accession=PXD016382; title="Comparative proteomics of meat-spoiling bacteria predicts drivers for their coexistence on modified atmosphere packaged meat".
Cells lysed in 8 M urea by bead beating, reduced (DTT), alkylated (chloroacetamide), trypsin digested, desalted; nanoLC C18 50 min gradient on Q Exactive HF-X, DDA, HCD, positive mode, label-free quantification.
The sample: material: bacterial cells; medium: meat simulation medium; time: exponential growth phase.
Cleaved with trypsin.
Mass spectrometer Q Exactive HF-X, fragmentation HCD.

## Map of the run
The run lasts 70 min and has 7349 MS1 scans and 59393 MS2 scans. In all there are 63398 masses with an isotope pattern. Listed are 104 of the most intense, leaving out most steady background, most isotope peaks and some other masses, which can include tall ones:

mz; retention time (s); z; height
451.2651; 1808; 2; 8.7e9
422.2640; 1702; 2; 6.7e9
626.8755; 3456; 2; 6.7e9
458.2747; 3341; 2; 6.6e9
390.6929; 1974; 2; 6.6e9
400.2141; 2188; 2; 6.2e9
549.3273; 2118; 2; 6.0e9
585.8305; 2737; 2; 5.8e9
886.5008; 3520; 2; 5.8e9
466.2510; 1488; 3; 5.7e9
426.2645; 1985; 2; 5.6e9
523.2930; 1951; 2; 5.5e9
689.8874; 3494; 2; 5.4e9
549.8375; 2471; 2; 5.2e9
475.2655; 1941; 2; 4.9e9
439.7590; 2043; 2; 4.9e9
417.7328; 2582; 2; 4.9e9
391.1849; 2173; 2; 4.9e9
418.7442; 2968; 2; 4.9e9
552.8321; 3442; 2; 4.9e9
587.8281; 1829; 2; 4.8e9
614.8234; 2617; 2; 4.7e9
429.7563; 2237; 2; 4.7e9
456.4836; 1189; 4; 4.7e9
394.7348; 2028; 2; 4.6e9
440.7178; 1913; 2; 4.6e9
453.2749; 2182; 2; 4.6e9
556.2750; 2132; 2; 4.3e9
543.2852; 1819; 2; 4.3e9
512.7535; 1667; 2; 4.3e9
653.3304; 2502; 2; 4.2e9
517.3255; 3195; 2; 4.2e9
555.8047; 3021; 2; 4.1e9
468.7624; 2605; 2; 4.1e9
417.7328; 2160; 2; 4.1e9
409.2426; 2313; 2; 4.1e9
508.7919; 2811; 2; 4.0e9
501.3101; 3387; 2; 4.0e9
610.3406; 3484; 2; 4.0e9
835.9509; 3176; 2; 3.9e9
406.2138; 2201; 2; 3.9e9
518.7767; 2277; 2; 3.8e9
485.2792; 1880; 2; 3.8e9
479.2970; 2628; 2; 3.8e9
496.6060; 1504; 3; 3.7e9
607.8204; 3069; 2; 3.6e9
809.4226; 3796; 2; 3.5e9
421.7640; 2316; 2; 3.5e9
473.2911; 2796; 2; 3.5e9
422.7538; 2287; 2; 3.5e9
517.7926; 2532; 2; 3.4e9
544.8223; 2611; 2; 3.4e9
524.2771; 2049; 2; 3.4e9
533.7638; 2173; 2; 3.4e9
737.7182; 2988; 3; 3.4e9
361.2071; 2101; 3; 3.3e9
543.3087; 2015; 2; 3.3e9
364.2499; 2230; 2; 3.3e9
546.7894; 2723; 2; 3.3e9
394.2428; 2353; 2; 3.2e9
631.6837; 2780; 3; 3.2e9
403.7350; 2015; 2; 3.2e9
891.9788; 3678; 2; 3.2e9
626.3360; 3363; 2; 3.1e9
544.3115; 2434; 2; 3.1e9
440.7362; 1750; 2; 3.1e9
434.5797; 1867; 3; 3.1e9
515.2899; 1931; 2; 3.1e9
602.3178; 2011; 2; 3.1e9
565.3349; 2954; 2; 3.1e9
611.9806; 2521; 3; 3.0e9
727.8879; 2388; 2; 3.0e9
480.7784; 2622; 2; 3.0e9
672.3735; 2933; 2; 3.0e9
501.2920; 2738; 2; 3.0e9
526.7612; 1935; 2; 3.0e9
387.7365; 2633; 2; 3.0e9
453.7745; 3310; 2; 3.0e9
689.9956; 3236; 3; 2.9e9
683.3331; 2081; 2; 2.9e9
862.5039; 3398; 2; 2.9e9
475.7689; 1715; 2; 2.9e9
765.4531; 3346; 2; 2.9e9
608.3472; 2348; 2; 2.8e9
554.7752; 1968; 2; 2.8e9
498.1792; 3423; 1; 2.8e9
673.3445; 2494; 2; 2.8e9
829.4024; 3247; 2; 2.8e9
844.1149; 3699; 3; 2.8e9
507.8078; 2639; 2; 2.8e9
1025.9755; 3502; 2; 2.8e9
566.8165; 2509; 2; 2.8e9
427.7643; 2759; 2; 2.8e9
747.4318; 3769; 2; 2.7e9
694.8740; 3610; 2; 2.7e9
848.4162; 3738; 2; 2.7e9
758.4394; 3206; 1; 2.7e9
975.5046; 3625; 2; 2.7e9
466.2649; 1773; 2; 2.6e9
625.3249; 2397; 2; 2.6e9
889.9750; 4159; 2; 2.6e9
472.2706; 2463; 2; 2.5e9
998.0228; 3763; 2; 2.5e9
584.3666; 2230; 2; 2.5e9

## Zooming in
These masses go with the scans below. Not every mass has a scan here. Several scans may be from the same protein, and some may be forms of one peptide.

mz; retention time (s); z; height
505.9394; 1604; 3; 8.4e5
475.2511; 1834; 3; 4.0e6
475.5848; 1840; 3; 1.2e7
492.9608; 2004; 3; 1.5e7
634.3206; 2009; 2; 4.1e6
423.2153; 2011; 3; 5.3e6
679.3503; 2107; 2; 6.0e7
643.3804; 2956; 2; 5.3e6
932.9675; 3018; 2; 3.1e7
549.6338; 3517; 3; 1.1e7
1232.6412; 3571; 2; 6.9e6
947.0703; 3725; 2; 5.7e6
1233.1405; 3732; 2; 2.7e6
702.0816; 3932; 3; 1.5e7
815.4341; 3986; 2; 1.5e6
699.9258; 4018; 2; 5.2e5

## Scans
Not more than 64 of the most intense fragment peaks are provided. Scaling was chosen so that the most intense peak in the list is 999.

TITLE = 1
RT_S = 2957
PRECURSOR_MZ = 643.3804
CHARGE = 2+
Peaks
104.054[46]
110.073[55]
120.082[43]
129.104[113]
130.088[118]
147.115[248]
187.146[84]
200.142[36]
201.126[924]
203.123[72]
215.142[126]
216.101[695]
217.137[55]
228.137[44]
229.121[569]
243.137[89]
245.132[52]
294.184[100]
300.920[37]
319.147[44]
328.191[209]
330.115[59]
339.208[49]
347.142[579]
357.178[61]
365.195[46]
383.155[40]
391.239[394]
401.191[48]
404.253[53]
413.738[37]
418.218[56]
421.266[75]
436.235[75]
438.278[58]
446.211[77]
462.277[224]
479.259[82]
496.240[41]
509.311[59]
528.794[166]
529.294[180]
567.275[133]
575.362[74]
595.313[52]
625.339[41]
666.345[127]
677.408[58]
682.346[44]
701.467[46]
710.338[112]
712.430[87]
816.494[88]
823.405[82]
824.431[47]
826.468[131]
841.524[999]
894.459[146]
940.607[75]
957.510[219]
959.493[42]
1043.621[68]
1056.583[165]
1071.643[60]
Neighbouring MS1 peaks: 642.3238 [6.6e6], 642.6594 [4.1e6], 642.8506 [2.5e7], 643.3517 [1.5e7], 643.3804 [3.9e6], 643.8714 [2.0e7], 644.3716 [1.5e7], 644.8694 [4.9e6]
Proposed sequence: IENLDGVVTVVK (confidence 90%)
Identified fragments: y1 (147.115) | a2 (215.142) | y1-17 (130.088) | y1-18 (129.104) | b2 (243.137) | y8 (816.494) | y10 (1043.621) | b3 (357.178) | y7 (701.467)
Further peaks fit a co-eluting peptide: DIVMNHLAPFK (2+, m/z 642.85): b2 (229.121) | y2 (294.184) | b3 (328.191) | y3 (391.239) | y4 (462.277) | y5 (575.362) | b6 (710.338) | y7 (826.468) | b8 (894.459) | y8 (957.510) | y9 (1056.583)

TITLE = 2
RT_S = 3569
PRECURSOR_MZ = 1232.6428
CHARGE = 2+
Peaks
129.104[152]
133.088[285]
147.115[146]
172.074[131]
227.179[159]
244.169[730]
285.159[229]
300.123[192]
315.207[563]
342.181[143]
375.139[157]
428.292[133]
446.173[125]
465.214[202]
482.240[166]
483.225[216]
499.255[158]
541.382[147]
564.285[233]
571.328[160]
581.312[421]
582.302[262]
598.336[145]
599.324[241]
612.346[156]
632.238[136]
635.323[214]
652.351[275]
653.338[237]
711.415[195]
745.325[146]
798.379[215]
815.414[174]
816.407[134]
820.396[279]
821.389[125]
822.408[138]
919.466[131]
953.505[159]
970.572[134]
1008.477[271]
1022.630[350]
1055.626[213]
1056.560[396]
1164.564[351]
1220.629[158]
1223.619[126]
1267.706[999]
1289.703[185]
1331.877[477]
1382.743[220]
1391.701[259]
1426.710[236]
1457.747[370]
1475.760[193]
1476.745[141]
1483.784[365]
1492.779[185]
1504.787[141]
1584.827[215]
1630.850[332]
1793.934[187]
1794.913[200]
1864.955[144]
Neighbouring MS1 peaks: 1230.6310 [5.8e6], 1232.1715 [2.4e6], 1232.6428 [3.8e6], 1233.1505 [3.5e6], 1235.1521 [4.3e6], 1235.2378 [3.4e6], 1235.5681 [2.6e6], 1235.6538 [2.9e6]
Proposed sequence: NGLGTGVAYFTDPDGTNLELIAPK as its M+1 isotope (confidence 99%)
Identified fragments: y12 (1267.706) | y2 (244.169) | y3 (315.207) | b7-18 (581.312) | y14 (1483.784) | y15 (1630.850) | b8-18 (652.351) | b7 (599.324) | b8-17 (653.338) | b3 (285.159) | y13 (1382.743) | b6-17 (483.225) | y10 (1055.626) | b9-18 (815.414) | b6-18 (482.240) | a7 (571.328) | internal-LI (227.179) | y1-18 (129.104) | y5 (541.382) | y1 (147.115) | y17 (1864.955) | b4 (342.181) | b9-17 (816.407) | y4 (428.292) | b2 (172.074) | precursor-17(2+) (1223.619)

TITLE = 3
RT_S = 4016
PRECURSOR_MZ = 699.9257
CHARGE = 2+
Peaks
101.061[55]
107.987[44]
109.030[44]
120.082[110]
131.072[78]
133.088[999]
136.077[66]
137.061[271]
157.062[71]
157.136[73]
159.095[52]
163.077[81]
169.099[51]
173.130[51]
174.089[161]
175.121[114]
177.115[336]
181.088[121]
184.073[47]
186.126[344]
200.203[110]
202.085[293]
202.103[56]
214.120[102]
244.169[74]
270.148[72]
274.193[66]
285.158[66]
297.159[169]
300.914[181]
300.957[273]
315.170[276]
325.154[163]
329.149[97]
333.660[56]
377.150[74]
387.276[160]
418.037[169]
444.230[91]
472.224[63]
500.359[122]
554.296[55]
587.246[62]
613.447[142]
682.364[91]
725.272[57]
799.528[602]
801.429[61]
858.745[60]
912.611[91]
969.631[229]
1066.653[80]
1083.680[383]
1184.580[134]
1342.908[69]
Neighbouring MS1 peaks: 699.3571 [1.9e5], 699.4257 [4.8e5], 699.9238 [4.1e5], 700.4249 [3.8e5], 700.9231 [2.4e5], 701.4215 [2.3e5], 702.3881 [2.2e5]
Proposed sequence: NSLNGIWLILVR as its M+1 isotope (confidence 99%)
Identified fragments: y6 (799.528) | y9 (1083.680) | b2 (202.085) | b3 (315.170) | y8 (969.631) | b3-18 (297.159) | a2 (174.089) | y3 (387.276) | y5 (613.447) | y4 (500.359) | y1 (175.121) | y7 (912.611) | y9-17 (1066.653) | y2 (274.193) | internal-LNG (285.158) | W immonium (159.095) | b2-18 (184.073)

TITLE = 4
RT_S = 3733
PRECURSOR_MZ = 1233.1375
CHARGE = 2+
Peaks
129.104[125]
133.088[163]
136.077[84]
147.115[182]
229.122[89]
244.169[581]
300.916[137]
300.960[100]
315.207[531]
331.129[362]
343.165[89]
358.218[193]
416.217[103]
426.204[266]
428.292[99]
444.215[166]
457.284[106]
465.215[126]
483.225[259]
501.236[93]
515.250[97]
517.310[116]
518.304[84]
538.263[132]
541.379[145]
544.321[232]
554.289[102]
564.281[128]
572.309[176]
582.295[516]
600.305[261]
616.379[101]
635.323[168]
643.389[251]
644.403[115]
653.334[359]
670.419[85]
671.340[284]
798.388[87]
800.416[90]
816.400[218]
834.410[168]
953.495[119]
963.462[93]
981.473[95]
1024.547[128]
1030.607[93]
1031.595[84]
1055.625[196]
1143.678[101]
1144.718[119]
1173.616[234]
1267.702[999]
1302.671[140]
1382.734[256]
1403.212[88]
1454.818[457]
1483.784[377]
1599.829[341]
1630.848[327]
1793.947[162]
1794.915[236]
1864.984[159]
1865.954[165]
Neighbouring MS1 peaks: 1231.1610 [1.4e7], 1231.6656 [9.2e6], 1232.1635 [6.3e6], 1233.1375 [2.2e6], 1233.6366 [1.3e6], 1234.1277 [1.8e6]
Proposed sequence: N(deam)GLGTGVAYFTDPDGTNLELIAPK as its M+1 isotope (confidence 90%)
Identified fragments: y12 (1267.702) | y2 (244.169) | y3 (315.207) | b7-18 (582.295) | y14 (1483.784) | b8-18 (653.334) | y15 (1630.848) | b8 (671.340) | b5-18 (426.204) | b7 (600.305) | b6-18 (483.225) | y13 (1382.734) | b9-18 (816.400) | y10 (1055.625) | y1 (147.115) | a7 (572.309) | b9 (834.410) | b5 (444.215) | y5 (541.379) | y1-18 (129.104) | a5 (416.217) | y4 (428.292) | b10 (981.473) | b6 (501.236) | b10-18 (963.462) | b4 (343.165) | y6 (670.419) | Y immonium (136.077)

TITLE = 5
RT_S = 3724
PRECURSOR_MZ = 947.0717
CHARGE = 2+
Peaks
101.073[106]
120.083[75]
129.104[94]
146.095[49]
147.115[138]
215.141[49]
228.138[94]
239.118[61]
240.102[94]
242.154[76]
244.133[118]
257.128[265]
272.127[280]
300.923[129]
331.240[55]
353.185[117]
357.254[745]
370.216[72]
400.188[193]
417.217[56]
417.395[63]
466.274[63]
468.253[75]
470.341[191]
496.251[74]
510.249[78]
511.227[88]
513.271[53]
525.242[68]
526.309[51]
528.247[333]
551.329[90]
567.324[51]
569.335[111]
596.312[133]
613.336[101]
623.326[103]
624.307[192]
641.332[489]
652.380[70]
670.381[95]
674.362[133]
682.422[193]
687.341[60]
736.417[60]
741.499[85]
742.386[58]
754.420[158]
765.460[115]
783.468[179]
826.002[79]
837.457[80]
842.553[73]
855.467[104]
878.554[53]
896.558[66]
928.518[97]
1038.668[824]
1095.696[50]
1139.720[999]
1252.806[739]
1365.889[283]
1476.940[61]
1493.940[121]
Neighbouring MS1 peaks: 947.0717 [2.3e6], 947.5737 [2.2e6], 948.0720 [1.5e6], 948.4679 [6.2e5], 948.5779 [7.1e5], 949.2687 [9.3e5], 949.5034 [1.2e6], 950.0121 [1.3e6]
Proposed sequence: DGVQQLITPVTGTIIPLK (confidence 99%)
Identified fragments: y11 (1139.720) | y10 (1038.668) | y3 (357.254) | y12 (1252.806) | b6 (641.332) | b5 (528.247) | y13 (1365.889) | b3 (272.127) | internal-QQ (257.128) | b4 (400.188) | b6-17 (624.307) | y4 (470.341) | b7 (754.420) | y1 (147.115) | y14 (1493.940) | a3 (244.133) | internal-PVTGTI (569.335) | Q immonium (101.073) | b8 (855.467) | b6-18 (623.326) | a6 (613.336) | internal-VQ (228.138) | y1-18 (129.104) | b5-17 (511.227) | y7 (741.499) | b8-18 (837.457) | internal-QL (242.154) | y8 (842.553) | internal-QQL (370.216) | b7-18 (736.417) | internal-IT (215.141)

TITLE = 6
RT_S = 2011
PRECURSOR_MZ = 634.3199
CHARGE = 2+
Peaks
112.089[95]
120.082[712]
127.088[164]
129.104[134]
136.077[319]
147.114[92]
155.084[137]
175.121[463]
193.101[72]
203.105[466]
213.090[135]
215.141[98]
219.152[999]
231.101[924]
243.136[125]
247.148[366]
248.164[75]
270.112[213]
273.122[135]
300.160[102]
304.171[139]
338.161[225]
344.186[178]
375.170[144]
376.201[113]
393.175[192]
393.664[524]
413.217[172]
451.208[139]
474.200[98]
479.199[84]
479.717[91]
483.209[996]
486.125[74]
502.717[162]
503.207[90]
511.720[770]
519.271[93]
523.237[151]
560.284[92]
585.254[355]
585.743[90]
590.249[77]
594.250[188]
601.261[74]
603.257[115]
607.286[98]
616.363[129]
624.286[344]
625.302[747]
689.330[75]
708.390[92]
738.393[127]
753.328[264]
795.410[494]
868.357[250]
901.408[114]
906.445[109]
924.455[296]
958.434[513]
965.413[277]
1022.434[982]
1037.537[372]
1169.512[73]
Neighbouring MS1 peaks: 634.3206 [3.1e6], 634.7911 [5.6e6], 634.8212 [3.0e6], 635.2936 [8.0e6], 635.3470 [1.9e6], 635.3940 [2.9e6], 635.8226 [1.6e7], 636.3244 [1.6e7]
Proposed sequence: TELEGLPDHEK (confidence 99%)
Identified fragments: b2 (231.101) | y5 (625.302) | y7 (795.410) | a2 (203.105) | y9 (1037.537) | y8 (924.455) | b3 (344.186) | y3 (413.217) | b2-18 (213.090) | y1-18 (129.104) | y6 (738.393) | y8-18 (906.445) | internal-LEG (300.160) | y5-18 (607.286) | y9(2+) (519.271) | y1 (147.114)
Further peaks fit a co-eluting peptide: VFGPDETM(ox)SNR (2+, m/z 634.79): y1 (175.121) | b2 (247.148) | b3 (304.171) | y3 (376.201) | y4 (523.237) | y5 (624.286) | y6 (753.328) | y7 (868.357) | y8 (965.413) | y9 (1022.434) | y10 (1169.512)

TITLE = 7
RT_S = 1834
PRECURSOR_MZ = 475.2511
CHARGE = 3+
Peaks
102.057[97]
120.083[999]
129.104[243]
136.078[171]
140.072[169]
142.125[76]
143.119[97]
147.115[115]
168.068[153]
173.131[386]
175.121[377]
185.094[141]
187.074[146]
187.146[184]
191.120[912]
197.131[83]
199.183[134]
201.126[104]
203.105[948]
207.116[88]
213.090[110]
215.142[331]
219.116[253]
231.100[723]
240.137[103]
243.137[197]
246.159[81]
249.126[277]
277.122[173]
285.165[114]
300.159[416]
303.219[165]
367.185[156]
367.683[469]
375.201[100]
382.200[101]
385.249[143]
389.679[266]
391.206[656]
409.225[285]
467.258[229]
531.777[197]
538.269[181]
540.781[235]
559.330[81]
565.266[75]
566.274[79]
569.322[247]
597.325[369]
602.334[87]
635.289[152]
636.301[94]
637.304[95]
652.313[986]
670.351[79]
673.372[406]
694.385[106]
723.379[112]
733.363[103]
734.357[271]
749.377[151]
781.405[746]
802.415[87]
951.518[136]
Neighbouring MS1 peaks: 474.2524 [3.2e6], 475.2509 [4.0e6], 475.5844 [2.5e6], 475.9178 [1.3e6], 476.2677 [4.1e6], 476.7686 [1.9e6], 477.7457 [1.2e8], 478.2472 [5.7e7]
Relative to scan 6, the neutral mass is about 156.11 Da heavier. Shared peaks include scan 6's b2. Shifted by that mass, divided by the ion's charge: scan 6's y1 to 303.219 (y2 here), y3 to 569.322 (y4 here), y5 to 781.405 (y6 here), y7 to 951.518 (y8 here), y9(2+) to 597.325 (y10(2+) here).
Proposed sequence: TELEGLPDHEKR (confidence 99%)
Identified fragments: a2 (203.105) | y6 (781.405) | b2 (231.100) | y6(2+) (391.206) | internal-LEG (300.159) | y1 (175.121) | y10(2+) (597.325) | y4 (569.322) | y9(2+) (540.781) | y8-18(2+) (467.258) | y9-18(2+) (531.777) | y2 (303.219) | y8 (951.518) | y4(2+) (285.165) | b2-18 (213.090) | y6-18(2+) (382.200) | E immonium (102.057)

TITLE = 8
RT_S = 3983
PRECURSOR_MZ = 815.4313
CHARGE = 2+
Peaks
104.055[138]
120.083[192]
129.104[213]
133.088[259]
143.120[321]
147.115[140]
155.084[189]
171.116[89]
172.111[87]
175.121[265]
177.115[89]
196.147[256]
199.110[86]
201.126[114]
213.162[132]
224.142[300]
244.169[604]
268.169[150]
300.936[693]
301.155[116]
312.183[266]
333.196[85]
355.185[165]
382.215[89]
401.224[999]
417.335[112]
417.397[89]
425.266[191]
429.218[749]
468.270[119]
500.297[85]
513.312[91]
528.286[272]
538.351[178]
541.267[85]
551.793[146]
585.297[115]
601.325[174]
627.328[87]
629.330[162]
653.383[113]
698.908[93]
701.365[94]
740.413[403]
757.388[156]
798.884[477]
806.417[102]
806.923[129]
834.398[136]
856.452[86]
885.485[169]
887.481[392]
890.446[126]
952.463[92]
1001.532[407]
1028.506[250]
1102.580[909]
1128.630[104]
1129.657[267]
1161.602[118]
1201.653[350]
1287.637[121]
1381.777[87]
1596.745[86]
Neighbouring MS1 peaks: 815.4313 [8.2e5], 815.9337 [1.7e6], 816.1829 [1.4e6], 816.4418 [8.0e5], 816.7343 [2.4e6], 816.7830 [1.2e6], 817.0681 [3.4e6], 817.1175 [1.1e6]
Proposed sequence: (pyro)-QFGIVTNFSDLLHR (confidence 99%)
Identified fragments: a4 (401.224) | y9 (1102.580) | b4 (429.218) | y8 (1001.532) | y6 (740.413) | y7 (887.481) | y10 (1201.653) | b5 (528.286) | y2 (312.183) | y1 (175.121) | F immonium (120.083) | y3 (425.266) | y4 (538.351) | y10(2+) (601.325) | b6 (629.330) | y9(2+) (551.793) | precursor-17(2+) (806.923) | b8 (890.446) | y5 (653.383) | precursor-18(2+) (806.417)
Further peaks fit a co-eluting peptide: TAGAVILEPIMAVDIVAPEDNLGDVMGHVSAR (4+, m/z 815.93): b4 (301.155) | b6 (513.312) | y7 (757.388) | y8 (856.452) | y10 (1028.506)

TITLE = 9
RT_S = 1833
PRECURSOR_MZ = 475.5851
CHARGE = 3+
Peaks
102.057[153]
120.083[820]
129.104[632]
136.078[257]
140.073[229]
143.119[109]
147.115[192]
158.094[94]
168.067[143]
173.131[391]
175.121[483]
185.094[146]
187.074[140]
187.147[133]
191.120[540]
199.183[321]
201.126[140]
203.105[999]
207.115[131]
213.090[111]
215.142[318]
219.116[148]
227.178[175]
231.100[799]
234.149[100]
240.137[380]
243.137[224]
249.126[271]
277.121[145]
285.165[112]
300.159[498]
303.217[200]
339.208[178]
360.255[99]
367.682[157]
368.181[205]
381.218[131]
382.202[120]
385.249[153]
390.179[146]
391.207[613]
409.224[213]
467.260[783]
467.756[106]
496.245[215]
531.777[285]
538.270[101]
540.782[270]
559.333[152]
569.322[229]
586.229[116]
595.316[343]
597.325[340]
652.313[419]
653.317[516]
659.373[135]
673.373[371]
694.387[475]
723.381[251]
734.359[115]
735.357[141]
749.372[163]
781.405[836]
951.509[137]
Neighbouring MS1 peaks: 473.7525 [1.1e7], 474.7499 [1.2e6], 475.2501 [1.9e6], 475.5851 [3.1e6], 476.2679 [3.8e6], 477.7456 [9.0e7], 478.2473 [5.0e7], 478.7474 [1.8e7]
Proposed sequence: TELEGLPDHEKR as its M+1 isotope (confidence 99%)
Identified fragments: a2 (203.105) | y6 (781.405) | b2 (231.100) | y8-18(2+) (467.260) | y6(2+) (391.207) | internal-LEG (300.159) | y1 (175.121) | y10(2+) (597.325) | y9-18(2+) (531.777) | y9(2+) (540.782) | y4 (569.322) | y2 (303.217) | E immonium (102.057) | y8 (951.509) | y6-18(2+) (382.202) | y4(2+) (285.165) | b2-18 (213.090) | y1-17 (158.094)

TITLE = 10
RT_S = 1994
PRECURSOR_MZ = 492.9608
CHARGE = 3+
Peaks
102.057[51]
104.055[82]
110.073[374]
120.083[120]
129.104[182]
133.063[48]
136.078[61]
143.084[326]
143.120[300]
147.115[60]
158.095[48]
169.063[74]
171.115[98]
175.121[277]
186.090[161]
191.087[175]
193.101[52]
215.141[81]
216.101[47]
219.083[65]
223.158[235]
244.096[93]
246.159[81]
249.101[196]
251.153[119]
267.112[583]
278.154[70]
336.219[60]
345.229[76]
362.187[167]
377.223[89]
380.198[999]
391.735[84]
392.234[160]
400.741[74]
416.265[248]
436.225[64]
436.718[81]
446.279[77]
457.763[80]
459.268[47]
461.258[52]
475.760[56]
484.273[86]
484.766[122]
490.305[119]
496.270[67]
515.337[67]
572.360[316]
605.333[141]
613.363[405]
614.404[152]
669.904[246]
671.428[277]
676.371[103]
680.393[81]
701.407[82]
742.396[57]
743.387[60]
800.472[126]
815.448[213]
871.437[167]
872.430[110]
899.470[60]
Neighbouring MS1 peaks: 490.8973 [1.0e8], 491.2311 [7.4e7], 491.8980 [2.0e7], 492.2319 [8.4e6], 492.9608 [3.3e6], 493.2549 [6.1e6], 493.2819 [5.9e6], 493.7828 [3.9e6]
Proposed sequence: no peptide assigned

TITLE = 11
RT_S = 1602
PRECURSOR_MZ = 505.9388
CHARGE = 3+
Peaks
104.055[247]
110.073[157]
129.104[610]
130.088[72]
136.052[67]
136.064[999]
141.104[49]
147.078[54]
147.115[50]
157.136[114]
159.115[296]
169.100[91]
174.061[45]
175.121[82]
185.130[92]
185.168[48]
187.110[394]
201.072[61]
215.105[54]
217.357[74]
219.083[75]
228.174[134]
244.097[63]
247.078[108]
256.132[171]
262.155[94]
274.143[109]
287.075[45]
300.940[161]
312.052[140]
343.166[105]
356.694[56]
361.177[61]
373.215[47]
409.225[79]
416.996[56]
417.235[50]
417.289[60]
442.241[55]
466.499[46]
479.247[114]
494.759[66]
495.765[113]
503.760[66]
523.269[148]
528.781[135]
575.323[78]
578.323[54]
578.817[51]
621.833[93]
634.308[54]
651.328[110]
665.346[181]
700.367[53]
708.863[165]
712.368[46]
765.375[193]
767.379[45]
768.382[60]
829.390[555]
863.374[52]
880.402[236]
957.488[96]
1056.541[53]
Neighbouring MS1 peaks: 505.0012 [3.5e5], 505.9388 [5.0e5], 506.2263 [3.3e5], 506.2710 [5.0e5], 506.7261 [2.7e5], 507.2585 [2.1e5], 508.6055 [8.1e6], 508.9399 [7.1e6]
Proposed sequence: unidentified

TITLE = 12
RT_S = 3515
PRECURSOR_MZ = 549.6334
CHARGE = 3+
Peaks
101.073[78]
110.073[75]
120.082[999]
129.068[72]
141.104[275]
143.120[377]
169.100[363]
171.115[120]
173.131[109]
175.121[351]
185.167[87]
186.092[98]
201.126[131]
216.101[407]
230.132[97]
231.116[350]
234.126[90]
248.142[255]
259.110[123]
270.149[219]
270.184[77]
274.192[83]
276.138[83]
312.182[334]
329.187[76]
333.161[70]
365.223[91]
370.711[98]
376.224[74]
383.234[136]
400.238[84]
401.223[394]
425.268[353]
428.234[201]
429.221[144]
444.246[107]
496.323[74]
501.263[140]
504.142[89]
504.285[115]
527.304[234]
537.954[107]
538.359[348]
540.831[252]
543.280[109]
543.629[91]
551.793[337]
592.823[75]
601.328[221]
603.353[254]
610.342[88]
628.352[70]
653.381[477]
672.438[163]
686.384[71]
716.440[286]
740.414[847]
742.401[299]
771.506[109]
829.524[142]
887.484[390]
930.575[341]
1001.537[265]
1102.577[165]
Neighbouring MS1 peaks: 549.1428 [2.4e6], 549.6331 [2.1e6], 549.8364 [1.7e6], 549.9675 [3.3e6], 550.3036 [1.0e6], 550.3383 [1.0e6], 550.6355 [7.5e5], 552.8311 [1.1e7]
Against scan 8, the neutral mass is about 17.03 Da heavier. Shared peaks include scan 8's y4, y5, y6, y7, y8, y9, y9(2+) and y10(2+).
Proposed sequence: QFGIVTNFSDLLHR (confidence 99%)
Identified fragments: F immonium (120.082) | y6 (740.414) | y5 (653.381) | internal-TN (216.101) | y7 (887.484) | internal-GI-28 (143.120) | y3 (425.268) | y1 (175.121) | y4 (538.359) | y9(2+) (551.793) | y2 (312.182) | b7-18 (742.401) | y8 (1001.537) | a2 (248.142) | b5-18 (527.304) | y10(2+) (601.328) | b4-18 (428.234) | y9 (1102.577) | b4-17 (429.221) | y8(2+) (501.263) | internal-VT (201.126) | b2-17 (259.110) | internal-GI (171.115) | internal-VT-28 (173.131) | y9-17(2+) (543.280) | y7(2+) (444.246) | y6(2+) (370.711) | precursor-18(3+) (543.629) | b2 (276.138) | a1 (101.073) | internal-GIV (270.184) | H immonium (110.073) | y12(2+) (686.384) | b3 (333.161) | b6-18 (628.352)

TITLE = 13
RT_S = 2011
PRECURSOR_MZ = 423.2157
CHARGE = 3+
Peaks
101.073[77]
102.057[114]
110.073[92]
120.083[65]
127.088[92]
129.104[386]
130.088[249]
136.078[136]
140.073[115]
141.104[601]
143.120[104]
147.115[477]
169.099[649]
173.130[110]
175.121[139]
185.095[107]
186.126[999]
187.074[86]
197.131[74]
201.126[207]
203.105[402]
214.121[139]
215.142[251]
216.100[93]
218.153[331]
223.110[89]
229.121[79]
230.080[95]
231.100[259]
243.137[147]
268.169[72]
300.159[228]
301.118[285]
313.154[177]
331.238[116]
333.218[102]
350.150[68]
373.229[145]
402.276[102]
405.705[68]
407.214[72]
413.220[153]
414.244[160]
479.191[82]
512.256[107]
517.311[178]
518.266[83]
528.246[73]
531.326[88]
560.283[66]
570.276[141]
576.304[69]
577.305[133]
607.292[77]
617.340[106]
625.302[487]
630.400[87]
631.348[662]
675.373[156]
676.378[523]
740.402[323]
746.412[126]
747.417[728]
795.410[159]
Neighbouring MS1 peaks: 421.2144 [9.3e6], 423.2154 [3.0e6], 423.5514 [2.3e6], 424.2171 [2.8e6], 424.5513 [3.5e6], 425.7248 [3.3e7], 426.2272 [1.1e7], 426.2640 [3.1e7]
Same neutral mass as scan 6, at another charge and at about the same time. The peaks in common include that scan's b2, y1, y3, y5 and y7.
Proposed sequence: TELEGLPDHEK (confidence 99%)
Identified fragments: y5 (625.302) | y1 (147.115) | a2 (203.105) | y1-18 (129.104) | b2 (231.100) | y1-17 (130.088) | internal-LEG (300.159) | y5(2+) (313.154) | y7 (795.410) | y3 (413.220) | E immonium (102.057) | H immonium (110.073) | internal-PDHE (479.191) | y5-18 (607.292) | y4 (528.246) | internal-GLP (268.169) | internal-PDH (350.150)

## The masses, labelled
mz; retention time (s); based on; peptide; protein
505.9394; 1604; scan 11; not assigned; -
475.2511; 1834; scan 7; TELEGLPDHEKR; Diacylglycerol kinase (A0ABP2B552)
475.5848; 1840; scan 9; TELEGLPDHEKR as its M+1 isotope; Diacylglycerol kinase (A0ABP2B552)
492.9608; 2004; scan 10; not assigned; -
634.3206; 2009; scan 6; TELEGLPDHEK; Diacylglycerol kinase (A0ABP2B552)
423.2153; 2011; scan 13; TELEGLPDHEK; Diacylglycerol kinase (A0ABP2B552)
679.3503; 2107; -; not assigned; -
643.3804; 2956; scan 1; IENLDGVVTVVK; PTS system, beta-glucoside-specific IIB component / PTS system, beta-glucoside-specific IIC component / PTS system, beta-glucoside-specific IIA component (A0ABP2B7B4)
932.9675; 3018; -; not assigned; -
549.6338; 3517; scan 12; QFGIVTNFSDLLHR; Diacylglycerol kinase (A0ABP2B552)
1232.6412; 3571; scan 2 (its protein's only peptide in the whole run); NGLGTGVAYFTDPDGTNLELIAPK as its M+1 isotope; Glyoxalase family protein (A0ABM9V5B4) (rests on one peptide)
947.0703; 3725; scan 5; DGVQQLITPVTGTIIPLK; PTS system, beta-glucoside-specific IIB component / PTS system, beta-glucoside-specific IIC component / PTS system, beta-glucoside-specific IIA component (A0ABP2B7B4)
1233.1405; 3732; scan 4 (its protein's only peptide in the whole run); N(deam)GLGTGVAYFTDPDGTNLELIAPK as its M+1 isotope; Glyoxalase family protein (A0ABM9V5B4) (rests on one peptide)
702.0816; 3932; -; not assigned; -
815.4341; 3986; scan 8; (pyro)-QFGIVTNFSDLLHR; Diacylglycerol kinase (A0ABP2B552)
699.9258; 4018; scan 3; NSLNGIWLILVR as its M+1 isotope; Diacylglycerol kinase (A0ABP2B552)

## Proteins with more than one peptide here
- Scans 1 and 5: 2 peptides of PTS system, beta-glucoside-specific IIB component / PTS system, beta-glucoside-specific IIC component / PTS system, beta-glucoside-specific IIA component (C122C_0007, A0ABP2B7B4). These scans cover residues 45-56 and 462-479 of its 628 residues.
- Scans 3, 6, 7, 8, 9, 12 and 13: 4 peptides of Diacylglycerol kinase (C122C_0612, A0ABP2B552). These scans cover residues 9-20, 34-45 and 142-155 of its 157 residues.